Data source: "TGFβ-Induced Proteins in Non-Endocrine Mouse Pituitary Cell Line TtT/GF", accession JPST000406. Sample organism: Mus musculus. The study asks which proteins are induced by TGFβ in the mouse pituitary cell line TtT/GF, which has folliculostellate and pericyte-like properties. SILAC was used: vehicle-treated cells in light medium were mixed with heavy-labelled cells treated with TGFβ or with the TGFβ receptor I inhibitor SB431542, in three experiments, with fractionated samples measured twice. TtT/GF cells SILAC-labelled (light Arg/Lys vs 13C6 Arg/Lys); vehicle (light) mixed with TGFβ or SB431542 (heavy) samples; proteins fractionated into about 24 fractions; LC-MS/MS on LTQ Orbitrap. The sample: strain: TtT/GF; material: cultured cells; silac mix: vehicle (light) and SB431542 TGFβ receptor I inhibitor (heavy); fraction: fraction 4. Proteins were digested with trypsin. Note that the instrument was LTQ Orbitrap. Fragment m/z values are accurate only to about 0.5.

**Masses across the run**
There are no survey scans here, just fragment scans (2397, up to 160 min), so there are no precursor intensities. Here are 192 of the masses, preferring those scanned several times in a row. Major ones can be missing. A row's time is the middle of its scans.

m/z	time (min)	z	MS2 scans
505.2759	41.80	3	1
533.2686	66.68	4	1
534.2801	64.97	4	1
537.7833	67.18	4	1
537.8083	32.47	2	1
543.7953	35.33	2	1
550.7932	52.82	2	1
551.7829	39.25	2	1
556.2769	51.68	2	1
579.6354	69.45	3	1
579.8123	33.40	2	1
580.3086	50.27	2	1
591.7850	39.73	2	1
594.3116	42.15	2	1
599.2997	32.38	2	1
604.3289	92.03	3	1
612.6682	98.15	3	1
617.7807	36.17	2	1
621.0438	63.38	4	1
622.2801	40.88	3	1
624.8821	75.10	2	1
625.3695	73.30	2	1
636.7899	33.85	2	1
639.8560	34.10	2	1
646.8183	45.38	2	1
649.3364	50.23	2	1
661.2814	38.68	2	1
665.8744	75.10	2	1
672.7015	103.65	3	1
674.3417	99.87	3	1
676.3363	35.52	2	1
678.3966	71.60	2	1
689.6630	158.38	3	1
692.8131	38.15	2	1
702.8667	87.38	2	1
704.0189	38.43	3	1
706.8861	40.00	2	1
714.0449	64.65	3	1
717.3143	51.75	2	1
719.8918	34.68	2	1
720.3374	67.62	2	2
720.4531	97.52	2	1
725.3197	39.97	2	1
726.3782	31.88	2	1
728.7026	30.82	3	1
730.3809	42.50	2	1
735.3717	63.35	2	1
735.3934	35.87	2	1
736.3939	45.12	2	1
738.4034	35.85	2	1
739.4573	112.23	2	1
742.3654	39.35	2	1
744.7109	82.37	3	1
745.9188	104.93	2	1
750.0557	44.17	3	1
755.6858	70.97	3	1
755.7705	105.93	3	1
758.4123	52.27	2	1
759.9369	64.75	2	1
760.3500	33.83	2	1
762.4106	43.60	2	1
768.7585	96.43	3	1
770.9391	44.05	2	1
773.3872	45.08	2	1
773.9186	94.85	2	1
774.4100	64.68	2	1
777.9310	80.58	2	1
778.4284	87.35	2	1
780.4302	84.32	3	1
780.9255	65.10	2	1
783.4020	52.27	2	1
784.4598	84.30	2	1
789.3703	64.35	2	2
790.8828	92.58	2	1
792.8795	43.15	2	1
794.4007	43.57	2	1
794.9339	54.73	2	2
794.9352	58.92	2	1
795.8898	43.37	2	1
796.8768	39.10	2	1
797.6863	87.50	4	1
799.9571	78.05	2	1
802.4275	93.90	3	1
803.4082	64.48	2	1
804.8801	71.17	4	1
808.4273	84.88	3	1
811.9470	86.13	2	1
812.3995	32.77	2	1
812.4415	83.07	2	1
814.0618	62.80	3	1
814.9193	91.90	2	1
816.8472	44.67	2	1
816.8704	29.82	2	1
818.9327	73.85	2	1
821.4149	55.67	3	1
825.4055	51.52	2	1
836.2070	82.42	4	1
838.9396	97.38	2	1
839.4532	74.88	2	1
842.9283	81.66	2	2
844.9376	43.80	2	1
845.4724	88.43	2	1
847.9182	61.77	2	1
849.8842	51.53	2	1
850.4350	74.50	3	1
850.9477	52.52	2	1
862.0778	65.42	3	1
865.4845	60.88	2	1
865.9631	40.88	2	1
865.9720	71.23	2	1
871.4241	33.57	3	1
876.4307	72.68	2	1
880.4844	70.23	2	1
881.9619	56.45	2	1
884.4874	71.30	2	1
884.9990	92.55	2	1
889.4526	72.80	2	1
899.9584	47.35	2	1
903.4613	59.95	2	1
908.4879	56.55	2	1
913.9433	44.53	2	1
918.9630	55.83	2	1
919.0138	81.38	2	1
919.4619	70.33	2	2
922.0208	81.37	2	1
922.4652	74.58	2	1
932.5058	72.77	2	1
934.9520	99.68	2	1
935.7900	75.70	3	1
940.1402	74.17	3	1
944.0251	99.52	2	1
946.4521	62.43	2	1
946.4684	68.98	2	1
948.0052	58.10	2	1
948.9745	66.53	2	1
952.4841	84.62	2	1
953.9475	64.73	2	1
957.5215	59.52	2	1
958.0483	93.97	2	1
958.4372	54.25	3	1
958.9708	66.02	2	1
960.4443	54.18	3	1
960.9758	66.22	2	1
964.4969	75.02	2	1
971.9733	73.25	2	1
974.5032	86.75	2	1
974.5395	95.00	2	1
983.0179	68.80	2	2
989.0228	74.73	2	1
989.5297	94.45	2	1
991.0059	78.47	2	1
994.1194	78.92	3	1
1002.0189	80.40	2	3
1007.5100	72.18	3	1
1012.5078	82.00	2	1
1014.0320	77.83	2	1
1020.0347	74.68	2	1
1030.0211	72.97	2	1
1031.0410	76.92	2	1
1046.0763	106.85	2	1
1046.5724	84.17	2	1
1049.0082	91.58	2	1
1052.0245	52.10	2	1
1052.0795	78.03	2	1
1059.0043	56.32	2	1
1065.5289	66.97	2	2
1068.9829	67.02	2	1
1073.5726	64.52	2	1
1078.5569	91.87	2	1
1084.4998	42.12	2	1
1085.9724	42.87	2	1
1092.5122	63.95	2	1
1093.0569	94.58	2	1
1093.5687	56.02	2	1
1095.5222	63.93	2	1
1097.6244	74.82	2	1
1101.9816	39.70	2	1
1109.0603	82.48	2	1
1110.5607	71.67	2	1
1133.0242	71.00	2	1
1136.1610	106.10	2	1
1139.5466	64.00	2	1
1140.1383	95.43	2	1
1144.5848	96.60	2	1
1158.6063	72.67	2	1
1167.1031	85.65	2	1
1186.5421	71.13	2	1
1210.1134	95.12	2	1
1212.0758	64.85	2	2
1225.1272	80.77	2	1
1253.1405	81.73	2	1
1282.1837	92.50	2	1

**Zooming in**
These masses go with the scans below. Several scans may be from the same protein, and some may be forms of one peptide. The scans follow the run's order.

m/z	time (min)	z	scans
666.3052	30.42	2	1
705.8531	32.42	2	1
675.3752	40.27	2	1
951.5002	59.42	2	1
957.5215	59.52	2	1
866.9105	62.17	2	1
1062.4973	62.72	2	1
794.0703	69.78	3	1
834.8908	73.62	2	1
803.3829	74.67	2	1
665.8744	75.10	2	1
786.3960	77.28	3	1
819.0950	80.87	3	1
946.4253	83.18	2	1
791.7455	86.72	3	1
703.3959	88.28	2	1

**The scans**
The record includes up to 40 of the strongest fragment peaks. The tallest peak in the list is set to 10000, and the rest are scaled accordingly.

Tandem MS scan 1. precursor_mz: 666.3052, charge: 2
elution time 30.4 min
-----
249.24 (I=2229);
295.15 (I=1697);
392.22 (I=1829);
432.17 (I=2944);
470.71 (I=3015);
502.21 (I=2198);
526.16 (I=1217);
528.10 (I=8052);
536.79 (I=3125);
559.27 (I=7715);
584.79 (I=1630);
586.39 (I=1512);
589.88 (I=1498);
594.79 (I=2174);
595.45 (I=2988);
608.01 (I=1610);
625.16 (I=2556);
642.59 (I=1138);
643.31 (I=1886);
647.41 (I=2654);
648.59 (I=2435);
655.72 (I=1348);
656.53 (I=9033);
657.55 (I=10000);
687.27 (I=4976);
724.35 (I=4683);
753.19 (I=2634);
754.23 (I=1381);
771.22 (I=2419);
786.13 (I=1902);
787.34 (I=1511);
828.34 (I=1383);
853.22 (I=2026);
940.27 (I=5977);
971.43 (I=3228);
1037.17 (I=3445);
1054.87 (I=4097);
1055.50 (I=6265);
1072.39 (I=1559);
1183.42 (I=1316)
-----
Peptide candidates:
#1 YLDSEEYHNR[+6.0201] - very strong
Labelled peaks: y2+ at 295.15; y3+ at 432.17; y4+ at 595.45; y5+ at 724.35; y6+ at 853.22; y7+ at 940.27; y7++ at 470.71; y8+ at 1055.50; y8++ at 528.10; y9++ at 584.79; b3+ at 392.22; b5+ at 608.01; b8+ at 1037.17; a2+ at 249.24; precursor-H2O++ at 657.55

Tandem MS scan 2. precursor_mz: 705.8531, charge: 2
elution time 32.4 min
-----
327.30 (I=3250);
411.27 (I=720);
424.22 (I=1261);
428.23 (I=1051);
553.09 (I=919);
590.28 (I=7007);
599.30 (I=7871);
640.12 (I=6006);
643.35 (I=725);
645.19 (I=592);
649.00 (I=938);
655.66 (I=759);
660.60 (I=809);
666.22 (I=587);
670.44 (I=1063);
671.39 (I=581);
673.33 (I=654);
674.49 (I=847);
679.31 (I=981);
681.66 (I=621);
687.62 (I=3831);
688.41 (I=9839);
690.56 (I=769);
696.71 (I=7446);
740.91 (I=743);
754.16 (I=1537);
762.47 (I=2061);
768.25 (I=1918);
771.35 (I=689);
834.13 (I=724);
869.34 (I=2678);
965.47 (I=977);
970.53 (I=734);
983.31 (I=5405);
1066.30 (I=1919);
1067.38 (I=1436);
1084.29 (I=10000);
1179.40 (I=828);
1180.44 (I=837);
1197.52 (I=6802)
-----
Peptide candidates:
#1 NVLTNTQSENER[+6.0201] - very strong
Labelled peaks: y3+ at 424.22; y4+ at 553.09; y5+ at 640.12; y6+ at 768.25; y7+ at 869.34; y8+ at 983.31; y9+ at 1084.29; y10+ at 1197.52; y10++ at 599.30; y11++ at 649.00; b3+ at 327.30; b4+ at 428.23; b6+ at 643.35; b7+ at 771.35; y8-H2O+ at 965.47; y9-H2O+ at 1066.30; y10-H2O+ at 1179.40; y10-NH3+ at 1180.44; b4-NH3+ at 411.27; b7-NH3+ at 754.16; b9-NH3+ at 970.53; precursor-H2O++ at 696.71; y9-H2O+ isotope at 1067.38

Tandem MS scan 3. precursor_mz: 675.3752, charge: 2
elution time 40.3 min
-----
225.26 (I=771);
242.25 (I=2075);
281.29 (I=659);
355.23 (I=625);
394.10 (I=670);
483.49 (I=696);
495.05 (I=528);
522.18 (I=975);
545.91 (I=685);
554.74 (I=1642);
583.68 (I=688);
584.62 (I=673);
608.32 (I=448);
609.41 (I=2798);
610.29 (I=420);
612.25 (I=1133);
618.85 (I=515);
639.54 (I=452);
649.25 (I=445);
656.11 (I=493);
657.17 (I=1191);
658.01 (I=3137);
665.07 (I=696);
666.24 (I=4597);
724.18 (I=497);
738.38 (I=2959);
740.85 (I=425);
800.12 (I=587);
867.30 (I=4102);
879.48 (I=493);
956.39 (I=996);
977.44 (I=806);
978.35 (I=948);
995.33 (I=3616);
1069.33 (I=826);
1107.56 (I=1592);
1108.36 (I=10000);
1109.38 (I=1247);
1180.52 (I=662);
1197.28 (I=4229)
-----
Peptide candidates:
#1 LQLQEESQLQK[+6.0201] - very strong
Labelled peaks: y2+ at 281.29; y3+ at 394.10; y4+ at 522.18; y5+ at 609.41; y6+ at 738.38; y7+ at 867.30; y8+ at 995.33; y9+ at 1108.36; y9++ at 554.74; y10++ at 618.85; b2+ at 242.25; b3+ at 355.23; b5+ at 612.25; b8+ at 956.39; b9+ at 1069.33; b10+ at 1197.28; y8-H2O+ at 977.44; y8-NH3+ at 978.35; b2-NH3+ at 225.26; b6-NH3+ at 724.18; b10-NH3+ at 1180.52; precursor-H2O++ at 666.24; y5+ isotope at 610.29; y9+ isotope at 1109.38

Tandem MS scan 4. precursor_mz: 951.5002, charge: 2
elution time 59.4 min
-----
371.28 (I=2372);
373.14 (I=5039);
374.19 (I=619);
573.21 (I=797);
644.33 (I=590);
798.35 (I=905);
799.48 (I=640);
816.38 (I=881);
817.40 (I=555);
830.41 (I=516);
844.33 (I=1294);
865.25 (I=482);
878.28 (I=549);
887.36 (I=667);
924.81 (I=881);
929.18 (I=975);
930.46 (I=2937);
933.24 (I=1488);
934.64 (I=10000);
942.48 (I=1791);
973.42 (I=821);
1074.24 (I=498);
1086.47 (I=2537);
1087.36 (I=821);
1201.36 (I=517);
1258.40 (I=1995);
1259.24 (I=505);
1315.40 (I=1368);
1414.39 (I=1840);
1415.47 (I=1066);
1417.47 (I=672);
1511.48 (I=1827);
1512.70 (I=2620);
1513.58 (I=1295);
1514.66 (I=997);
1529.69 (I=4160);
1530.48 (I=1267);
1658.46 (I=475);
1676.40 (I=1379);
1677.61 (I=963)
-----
Peptide candidates:
#1 KPYVVNDLEAEASLPEK - very strong
Labelled peaks: y3+ at 373.14; y5+ at 573.21; y6+ at 644.33; y8+ at 844.33; y9+ at 973.42; y10+ at 1086.47; y11+ at 1201.36; y12+ at 1315.40; y13+ at 1414.39; y15+ at 1676.40; y16++ at 887.36; b7+ at 816.38; b8+ at 929.18; b11+ at 1258.40; b14+ at 1529.69; y15-H2O+ at 1658.46; b7-H2O+ at 798.35; b14-H2O+ at 1511.48; b14-NH3+ at 1512.70; precursor-H2O++ at 942.48; y3+ isotope at 374.19; b7+ isotope at 817.40; y10+ isotope at 1087.36; b11+ isotope at 1259.24; y13+ isotope at 1415.47

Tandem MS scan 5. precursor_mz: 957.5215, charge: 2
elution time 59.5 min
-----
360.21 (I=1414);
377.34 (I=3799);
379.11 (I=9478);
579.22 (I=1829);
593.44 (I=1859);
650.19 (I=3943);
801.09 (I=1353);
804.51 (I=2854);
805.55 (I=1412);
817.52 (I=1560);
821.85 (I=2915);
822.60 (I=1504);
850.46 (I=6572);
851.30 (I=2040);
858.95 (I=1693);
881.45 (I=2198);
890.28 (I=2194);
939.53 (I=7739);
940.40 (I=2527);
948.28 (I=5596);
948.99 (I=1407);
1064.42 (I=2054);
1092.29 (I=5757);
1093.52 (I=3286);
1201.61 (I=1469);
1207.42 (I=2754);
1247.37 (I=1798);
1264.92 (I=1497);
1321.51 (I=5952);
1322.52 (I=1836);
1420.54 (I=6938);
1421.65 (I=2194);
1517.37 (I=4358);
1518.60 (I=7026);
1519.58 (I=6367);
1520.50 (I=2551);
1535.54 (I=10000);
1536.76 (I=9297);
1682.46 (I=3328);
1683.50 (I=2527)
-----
Peptide candidates:
#1 K[+6.0201]PYVVNDLEAEASLPEK[+6.0201] - very strong
Labelled peaks: y3+ at 379.11; y5+ at 579.22; y6+ at 650.19; y8+ at 850.46; y10+ at 1092.29; y11+ at 1207.42; y12+ at 1321.51; y13+ at 1420.54; y14+ at 1519.58; y15+ at 1682.46; y16++ at 890.28; b5+ at 593.44; b9+ at 1064.42; b14+ at 1535.54; b11-NH3+ at 1247.37; b14-NH3+ at 1518.60; b16++ or y16-H2O++ at 881.45; precursor-H2O++ at 948.28; y8+ isotope at 851.30; y12+ isotope at 1322.52; y13+ isotope at 1421.65; y14+ isotope at 1520.50; y15+ isotope at 1683.50

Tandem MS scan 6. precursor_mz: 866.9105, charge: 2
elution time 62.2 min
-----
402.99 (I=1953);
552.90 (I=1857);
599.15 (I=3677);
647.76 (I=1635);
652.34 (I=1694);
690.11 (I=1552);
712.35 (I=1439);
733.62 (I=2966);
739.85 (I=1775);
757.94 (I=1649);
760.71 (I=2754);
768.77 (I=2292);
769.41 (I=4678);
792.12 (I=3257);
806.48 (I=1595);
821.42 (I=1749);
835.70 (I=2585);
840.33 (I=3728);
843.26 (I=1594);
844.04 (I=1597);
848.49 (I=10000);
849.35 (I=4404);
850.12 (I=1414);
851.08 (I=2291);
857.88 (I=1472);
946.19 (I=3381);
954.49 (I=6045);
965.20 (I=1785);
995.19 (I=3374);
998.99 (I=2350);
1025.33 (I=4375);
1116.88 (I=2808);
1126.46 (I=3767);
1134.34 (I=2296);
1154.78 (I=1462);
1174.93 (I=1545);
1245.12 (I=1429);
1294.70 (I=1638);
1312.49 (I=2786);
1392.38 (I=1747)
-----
Peptide candidates:
#1 AFTTWTANAGIEEC[+57.0215]R[+6.0201] - very strong
Labelled peaks: y4+ at 599.15; y5+ at 712.35; y6+ at 769.41; y7+ at 840.33; y8+ at 954.49; y9+ at 1025.33; y10+ at 1126.46; y11+ at 1312.49; y13++ at 757.94; b11+ at 1134.34; y11-H2O++ at 647.76; b4-H2O+ at 402.99; b6-H2O+ at 690.11; precursor-H2O++ at 857.88

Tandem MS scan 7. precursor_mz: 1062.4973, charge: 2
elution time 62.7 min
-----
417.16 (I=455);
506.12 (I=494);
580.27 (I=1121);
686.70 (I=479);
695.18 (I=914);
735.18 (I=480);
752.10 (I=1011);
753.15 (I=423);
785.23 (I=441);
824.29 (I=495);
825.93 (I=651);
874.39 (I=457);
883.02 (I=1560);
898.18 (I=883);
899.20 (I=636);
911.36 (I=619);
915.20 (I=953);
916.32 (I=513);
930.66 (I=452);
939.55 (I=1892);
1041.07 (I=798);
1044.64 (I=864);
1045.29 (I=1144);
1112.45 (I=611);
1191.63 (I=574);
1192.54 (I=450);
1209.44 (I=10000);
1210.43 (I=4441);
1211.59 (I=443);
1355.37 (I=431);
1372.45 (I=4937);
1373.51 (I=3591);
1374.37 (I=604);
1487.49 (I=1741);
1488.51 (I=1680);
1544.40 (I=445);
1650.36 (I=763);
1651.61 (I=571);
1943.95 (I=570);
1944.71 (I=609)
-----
Peptide candidates:
#1 FVINYDYPNSSEDYVHR[+6.0201] - very strong
Labelled peaks: y3+ at 417.16; y4+ at 580.27; y5+ at 695.18; y6+ at 824.29; y7+ at 911.36; y9+ at 1112.45; y10+ at 1209.44; y11+ at 1372.45; y11++ at 686.70; y12+ at 1487.49; y13+ at 1650.36; y13++ at 825.93; y14++ at 883.02; y15++ at 939.55; b6+ at 752.10; b7+ at 915.20; b13+ at 1544.40; y11-NH3+ at 1355.37; b6-NH3+ at 735.18; b7-NH3+ at 898.18; b6+ isotope at 753.15; b7-NH3+ isotope at 899.20; b7+ isotope at 916.32; y10+ isotope at 1210.43; y11+ isotope at 1373.51; y12+ isotope at 1488.51

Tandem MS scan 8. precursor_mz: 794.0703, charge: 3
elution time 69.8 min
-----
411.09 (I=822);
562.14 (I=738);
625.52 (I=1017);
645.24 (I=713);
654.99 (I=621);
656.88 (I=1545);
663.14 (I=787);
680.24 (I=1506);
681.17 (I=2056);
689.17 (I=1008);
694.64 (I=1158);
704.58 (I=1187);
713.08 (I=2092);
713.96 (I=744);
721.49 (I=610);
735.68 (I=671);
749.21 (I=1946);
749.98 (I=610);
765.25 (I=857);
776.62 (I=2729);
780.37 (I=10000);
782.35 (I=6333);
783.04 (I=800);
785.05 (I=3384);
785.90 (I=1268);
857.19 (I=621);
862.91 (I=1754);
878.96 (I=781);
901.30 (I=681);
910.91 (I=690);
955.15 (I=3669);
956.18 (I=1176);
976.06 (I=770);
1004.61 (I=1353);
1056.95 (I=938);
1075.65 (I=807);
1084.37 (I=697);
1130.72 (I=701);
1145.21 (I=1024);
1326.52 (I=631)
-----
Peptide candidates:
#1 TGTIVALEVAHFSNGGNSEDLSR[+6.0201] - moderate
Labelled peaks: y5+ at 625.52; y12++ at 645.24; y14++ at 749.21; y16++ at 862.91; y18++ at 955.15; y19++ at 1004.61; b21++ at 1056.95; y6-H2O+ at 694.64; y13-H2O++ at 704.58; b13-H2O++ at 654.99

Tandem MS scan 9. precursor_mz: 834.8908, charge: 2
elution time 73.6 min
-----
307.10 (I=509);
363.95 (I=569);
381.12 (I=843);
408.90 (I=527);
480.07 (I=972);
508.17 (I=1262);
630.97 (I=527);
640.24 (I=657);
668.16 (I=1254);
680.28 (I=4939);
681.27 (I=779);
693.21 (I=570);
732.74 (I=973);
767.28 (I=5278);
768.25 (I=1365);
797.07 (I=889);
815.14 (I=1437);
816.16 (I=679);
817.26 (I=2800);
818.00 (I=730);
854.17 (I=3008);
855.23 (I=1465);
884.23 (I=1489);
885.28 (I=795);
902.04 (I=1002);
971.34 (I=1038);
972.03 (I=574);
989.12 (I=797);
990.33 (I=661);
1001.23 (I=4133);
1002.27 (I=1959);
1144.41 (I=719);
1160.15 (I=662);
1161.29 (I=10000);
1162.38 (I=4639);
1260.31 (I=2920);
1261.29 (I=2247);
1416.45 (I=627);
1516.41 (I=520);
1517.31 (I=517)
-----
Peptide candidates:
#1 GFGFVC[+57.0215]FSSPEEATK[+6.0201] - very strong
Labelled peaks: y6+ at 680.28; y7+ at 767.28; y8+ at 854.17; y9+ at 1001.23; y10+ at 1161.29; y11+ at 1260.31; y11++ at 630.97; y13++ at 732.74; b4+ at 408.90; b5+ at 508.17; b6+ at 668.16; b7+ at 815.14; b8+ at 902.04; b9+ at 989.12; b14+ at 1516.41; y3-H2O+ at 307.10; y10-NH3+ at 1144.41; b7-H2O+ at 797.07; b8-H2O+ at 884.23; b9-H2O+ at 971.34; a4+ at 381.12; a5+ at 480.07; a6+ at 640.24; y6+ isotope at 681.27; y7+ isotope at 768.25; b7+ isotope at 816.16; y8+ isotope at 855.23; b8-H2O+ isotope at 885.28; y9+ isotope at 1002.27; y10+ isotope at 1162.38; y11+ isotope at 1261.29; b14+ isotope at 1517.31

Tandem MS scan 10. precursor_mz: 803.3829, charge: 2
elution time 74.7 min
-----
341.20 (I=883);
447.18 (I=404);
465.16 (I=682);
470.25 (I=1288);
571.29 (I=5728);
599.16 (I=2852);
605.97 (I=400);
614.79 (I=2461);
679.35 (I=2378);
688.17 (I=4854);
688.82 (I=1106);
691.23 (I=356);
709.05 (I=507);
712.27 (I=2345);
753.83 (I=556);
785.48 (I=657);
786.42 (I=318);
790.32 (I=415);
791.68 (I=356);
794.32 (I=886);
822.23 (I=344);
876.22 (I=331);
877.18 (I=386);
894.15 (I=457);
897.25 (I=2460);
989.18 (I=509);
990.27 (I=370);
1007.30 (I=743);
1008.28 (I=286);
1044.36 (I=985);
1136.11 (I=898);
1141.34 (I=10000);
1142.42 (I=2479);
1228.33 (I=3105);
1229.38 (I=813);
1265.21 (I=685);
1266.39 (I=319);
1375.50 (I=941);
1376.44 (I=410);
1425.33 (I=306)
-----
Peptide candidates:
#1 VMFSPFGQIEEC[+57.0215]R[+6.0201] - very strong
Labelled peaks: y2+ at 341.20; y3+ at 470.25; y4+ at 599.16; y5+ at 712.27; y7+ at 897.25; y8+ at 1044.36; y9+ at 1141.34; y9++ at 571.29; y10+ at 1228.33; y10++ at 614.79; y11+ at 1375.50; y11++ at 688.17; y12++ at 753.83; b4+ at 465.16; b6+ at 709.05; b8+ at 894.15; b9+ at 1007.30; b10+ at 1136.11; b11+ at 1265.21; b12+ at 1425.33; y6-H2O+ at 822.23; y11-H2O++ at 679.35; b4-H2O+ at 447.18; b6-H2O+ at 691.23; b8-H2O+ at 876.22; b8-NH3+ at 877.18; b9-H2O+ at 989.18; precursor-H2O++ at 794.32; b9+ isotope at 1008.28; y9+ isotope at 1142.42; y10+ isotope at 1229.38; b11+ isotope at 1266.39; y11+ isotope at 1376.44

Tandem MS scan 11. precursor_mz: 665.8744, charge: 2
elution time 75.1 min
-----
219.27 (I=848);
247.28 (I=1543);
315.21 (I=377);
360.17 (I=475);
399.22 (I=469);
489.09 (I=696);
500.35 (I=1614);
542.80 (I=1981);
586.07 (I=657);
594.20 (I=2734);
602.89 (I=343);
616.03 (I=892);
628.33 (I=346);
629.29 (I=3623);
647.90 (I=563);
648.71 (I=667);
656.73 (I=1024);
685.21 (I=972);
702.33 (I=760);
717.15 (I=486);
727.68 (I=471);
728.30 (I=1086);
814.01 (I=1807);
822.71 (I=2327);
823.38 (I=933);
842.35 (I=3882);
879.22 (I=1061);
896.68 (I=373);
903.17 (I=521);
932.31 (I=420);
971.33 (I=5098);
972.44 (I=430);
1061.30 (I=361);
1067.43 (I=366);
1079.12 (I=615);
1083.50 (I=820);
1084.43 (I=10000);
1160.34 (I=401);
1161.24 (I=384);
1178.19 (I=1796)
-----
Peptide candidates:
#1 VFLENVETFVK[+6.0201] - very strong
Labelled peaks: y3+ at 399.22; y4+ at 500.35; y5+ at 629.29; y5++ at 315.21; y6+ at 728.30; y7+ at 842.35; y8+ at 971.33; y9+ at 1084.43; y9++ at 542.80; y10++ at 616.03; b2+ at 247.28; b3+ at 360.17; b4+ at 489.09; b6+ at 702.33; b8+ at 932.31; y9-NH3+ at 1067.43; b5-NH3+ at 586.07; b6-NH3+ at 685.21; b9-H2O+ at 1061.30; b10-H2O+ at 1160.34; a2+ at 219.27; precursor-H2O++ at 656.73; y8+ isotope at 972.44

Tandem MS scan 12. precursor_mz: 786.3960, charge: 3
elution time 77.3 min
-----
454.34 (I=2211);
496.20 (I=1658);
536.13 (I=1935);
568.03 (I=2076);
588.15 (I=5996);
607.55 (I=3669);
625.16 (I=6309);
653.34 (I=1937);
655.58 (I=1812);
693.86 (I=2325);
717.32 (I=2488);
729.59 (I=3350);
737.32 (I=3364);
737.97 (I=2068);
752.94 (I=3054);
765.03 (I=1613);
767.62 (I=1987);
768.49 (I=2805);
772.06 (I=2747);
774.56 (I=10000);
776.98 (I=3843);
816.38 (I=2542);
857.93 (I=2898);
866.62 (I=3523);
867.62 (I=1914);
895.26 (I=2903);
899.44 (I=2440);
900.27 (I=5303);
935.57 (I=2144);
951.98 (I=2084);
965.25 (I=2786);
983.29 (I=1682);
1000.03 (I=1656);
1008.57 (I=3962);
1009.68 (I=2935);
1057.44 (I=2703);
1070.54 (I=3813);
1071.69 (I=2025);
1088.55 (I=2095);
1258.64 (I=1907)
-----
Peptide candidates:
#1 NK[+6.0201]PEPTVEEIENAFQGNLC[+57.0215]R[+6.0201] - very strong
Labelled peaks: y3+ at 454.34; y4+ at 568.03; y5+ at 625.16; y6+ at 752.94; y7+ at 900.27; y10++ at 607.55; b12++ at 693.86; b13++ at 729.59; b15++ at 866.62; b16++ at 895.26; b18++ at 1008.57; b15-H2O++ at 857.93; b18-H2O++ at 1000.03

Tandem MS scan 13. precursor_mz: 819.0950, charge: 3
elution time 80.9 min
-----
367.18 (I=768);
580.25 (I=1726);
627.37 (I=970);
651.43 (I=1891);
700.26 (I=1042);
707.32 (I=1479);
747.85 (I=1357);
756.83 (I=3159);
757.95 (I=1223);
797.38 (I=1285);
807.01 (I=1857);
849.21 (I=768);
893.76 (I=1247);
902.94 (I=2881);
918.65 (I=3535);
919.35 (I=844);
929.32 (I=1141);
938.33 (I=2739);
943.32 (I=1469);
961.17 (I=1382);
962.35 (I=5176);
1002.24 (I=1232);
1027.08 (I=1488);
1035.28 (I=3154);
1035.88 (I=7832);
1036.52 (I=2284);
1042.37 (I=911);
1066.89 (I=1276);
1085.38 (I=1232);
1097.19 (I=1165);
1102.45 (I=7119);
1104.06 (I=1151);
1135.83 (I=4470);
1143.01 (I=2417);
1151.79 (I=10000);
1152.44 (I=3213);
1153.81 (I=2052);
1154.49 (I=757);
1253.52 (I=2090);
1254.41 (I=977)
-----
Peptide candidates:
#1 AITVFSPDGHLFQVEYAQEAVK[+6.0201] - very strong
Labelled peaks: y5+ at 580.25; y6+ at 651.43; y8+ at 943.32; y9+ at 1042.37; y16++ at 918.65; y17++ at 962.35; y18++ at 1035.88; y19++ at 1085.38; y20++ at 1135.83; b14++ at 756.83; b16++ at 902.94; b17++ at 938.33; b18++ at 1002.24; b19++ at 1066.89; b20++ at 1102.45; b21++ at 1151.79; y7-NH3+ at 797.38; y18-H2O++ at 1027.08; b4-H2O+ at 367.18; b14-H2O++ at 747.85; b17-H2O++ at 929.32; b21-H2O++ at 1143.01

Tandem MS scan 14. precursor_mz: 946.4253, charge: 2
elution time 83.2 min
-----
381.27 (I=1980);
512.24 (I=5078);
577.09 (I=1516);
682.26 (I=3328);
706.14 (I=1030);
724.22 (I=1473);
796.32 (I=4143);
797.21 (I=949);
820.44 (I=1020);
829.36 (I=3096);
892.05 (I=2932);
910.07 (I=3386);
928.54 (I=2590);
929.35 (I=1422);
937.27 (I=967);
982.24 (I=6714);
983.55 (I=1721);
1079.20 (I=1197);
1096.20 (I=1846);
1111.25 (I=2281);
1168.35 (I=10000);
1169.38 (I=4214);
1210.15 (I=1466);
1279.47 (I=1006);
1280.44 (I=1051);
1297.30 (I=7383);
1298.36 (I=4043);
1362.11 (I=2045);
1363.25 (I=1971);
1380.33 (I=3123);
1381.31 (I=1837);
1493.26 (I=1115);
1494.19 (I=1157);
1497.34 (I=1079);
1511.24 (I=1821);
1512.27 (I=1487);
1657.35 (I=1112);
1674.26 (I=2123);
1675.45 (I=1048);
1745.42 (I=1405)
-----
Peptide candidates:
#1 SFC[+57.0215]SIEGEWNGIMYAK - very strong
Labelled peaks: y3+ at 381.27; y4+ at 512.24; y6+ at 682.26; y7+ at 796.32; y8+ at 982.24; y9+ at 1111.25; y10+ at 1168.35; y11+ at 1297.30; y13+ at 1497.34; y14++ at 829.36; b6+ at 724.22; b8+ at 910.07; b9+ at 1096.20; b10+ at 1210.15; b12+ at 1380.33; b13+ at 1511.24; b14+ at 1674.26; b15+ at 1745.42; y11-H2O+ at 1279.47; y11-NH3+ at 1280.44; b5-H2O+ at 577.09; b6-H2O+ at 706.14; b8-H2O+ at 892.05; b13-H2O+ at 1493.26; y14+ or b14-NH3+ at 1657.35; precursor-H2O++ at 937.27; y7+ isotope at 797.21; y10+ isotope at 1169.38; y11+ isotope at 1298.36; b12+ isotope at 1381.31; b13+ isotope at 1512.27; b14+ isotope at 1675.45

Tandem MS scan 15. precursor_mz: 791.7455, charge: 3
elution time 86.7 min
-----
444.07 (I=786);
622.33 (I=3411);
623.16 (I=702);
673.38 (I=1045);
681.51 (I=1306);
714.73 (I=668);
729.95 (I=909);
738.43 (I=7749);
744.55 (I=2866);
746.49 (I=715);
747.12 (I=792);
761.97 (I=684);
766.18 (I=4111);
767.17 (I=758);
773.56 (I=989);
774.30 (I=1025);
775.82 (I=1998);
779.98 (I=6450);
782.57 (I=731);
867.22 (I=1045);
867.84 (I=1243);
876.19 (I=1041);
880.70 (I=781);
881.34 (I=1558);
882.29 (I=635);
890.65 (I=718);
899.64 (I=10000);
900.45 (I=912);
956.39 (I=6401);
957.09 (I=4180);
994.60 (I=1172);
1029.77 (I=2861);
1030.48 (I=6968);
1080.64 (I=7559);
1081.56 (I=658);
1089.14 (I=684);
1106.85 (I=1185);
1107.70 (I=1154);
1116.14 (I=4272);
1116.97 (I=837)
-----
Peptide candidates:
#1 AAATFNPELITHILDGSPENTR[+6.0201] - very strong
Labelled peaks: y5+ at 622.33; y7+ at 766.18; y8+ at 881.34; y9+ at 994.60; y13++ at 729.95; y16++ at 899.64; y17++ at 956.39; y18++ at 1030.48; y19++ at 1080.64; y20++ at 1116.14; y20+++ at 744.55; b14++ at 747.12; y16-H2O++ at 890.65; b7+ or y12++ at 673.38; y7+ isotope at 767.17; y8+ isotope at 882.29

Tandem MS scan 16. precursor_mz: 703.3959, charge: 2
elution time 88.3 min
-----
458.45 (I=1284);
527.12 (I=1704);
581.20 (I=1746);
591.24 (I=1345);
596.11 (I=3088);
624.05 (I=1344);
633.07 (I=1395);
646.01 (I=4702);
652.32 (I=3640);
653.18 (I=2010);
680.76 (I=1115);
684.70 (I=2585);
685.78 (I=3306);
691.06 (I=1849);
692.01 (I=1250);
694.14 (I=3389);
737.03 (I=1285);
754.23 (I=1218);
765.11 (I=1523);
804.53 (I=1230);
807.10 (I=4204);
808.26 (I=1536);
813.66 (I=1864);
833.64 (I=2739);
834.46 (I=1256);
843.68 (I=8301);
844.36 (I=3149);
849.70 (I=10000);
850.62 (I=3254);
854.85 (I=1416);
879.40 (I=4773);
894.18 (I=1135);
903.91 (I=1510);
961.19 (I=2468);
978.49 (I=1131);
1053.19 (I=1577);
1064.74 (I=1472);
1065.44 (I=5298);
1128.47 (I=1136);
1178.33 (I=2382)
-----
Peptide candidates:
#1 LNIWNIADIAEK[+6.0201] - very strong
Labelled peaks: y5+ at 581.20; y6+ at 652.32; y7+ at 765.11; y8+ at 879.40; y9+ at 1065.44; y10+ at 1178.33; b4+ at 527.12; b6+ at 754.23; b5-NH3+ at 624.05; precursor-H2O++ at 694.14; y6+ isotope at 653.18

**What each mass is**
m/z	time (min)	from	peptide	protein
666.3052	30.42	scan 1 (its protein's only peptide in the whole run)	YLDSEEYHNR[+6.0201]	Mrps18b (rests on one peptide)
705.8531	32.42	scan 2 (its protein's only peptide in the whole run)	NVLTNTQSENER[+6.0201]	Bicd2 (rests on one peptide)
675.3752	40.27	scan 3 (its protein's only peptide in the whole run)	LQLQEESQLQK[+6.0201]	Hsdl2 (rests on one peptide)
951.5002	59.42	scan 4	KPYVVNDLEAEASLPEK	Nop16
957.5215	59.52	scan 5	K[+6.0201]PYVVNDLEAEASLPEK[+6.0201]	Nop16
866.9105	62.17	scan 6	AFTTWTANAGIEEC[+57.0215]R[+6.0201]	Acox1
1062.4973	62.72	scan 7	FVINYDYPNSSEDYVHR[+6.0201]	Ddx17
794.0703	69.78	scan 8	TGTIVALEVAHFSNGGNSEDLSR[+6.0201] (uncertain)	Xdh, if the peptide is right
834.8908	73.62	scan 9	GFGFVC[+57.0215]FSSPEEATK[+6.0201]	Pabpc1 (or a close relative)
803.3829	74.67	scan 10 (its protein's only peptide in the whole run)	VMFSPFGQIEEC[+57.0215]R[+6.0201]	Celf2 (rests on one peptide)
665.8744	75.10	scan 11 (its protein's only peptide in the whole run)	VFLENVETFVK[+6.0201]	Elp1 (rests on one peptide)
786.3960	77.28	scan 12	NK[+6.0201]PEPTVEEIENAFQGNLC[+57.0215]R[+6.0201]	Xdh
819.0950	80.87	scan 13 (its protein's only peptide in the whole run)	AITVFSPDGHLFQVEYAQEAVK[+6.0201]	Psma8 (or a close relative) (rests on one peptide)
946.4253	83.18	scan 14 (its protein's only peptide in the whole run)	SFC[+57.0215]SIEGEWNGIMYAK	Osbpl9 (rests on one peptide)
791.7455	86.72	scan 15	AAATFNPELITHILDGSPENTR[+6.0201]	Acox1
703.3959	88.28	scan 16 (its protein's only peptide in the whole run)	LNIWNIADIAEK[+6.0201]	Wdr7 (rests on one peptide)

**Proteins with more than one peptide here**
- Scans 6 and 15: 2 peptides of Peroxisomal acyl-coenzyme A oxidase 1 (Acox1, Q9R0H0). These scans cover residues 10-31 and 379-393 of its 661 residues.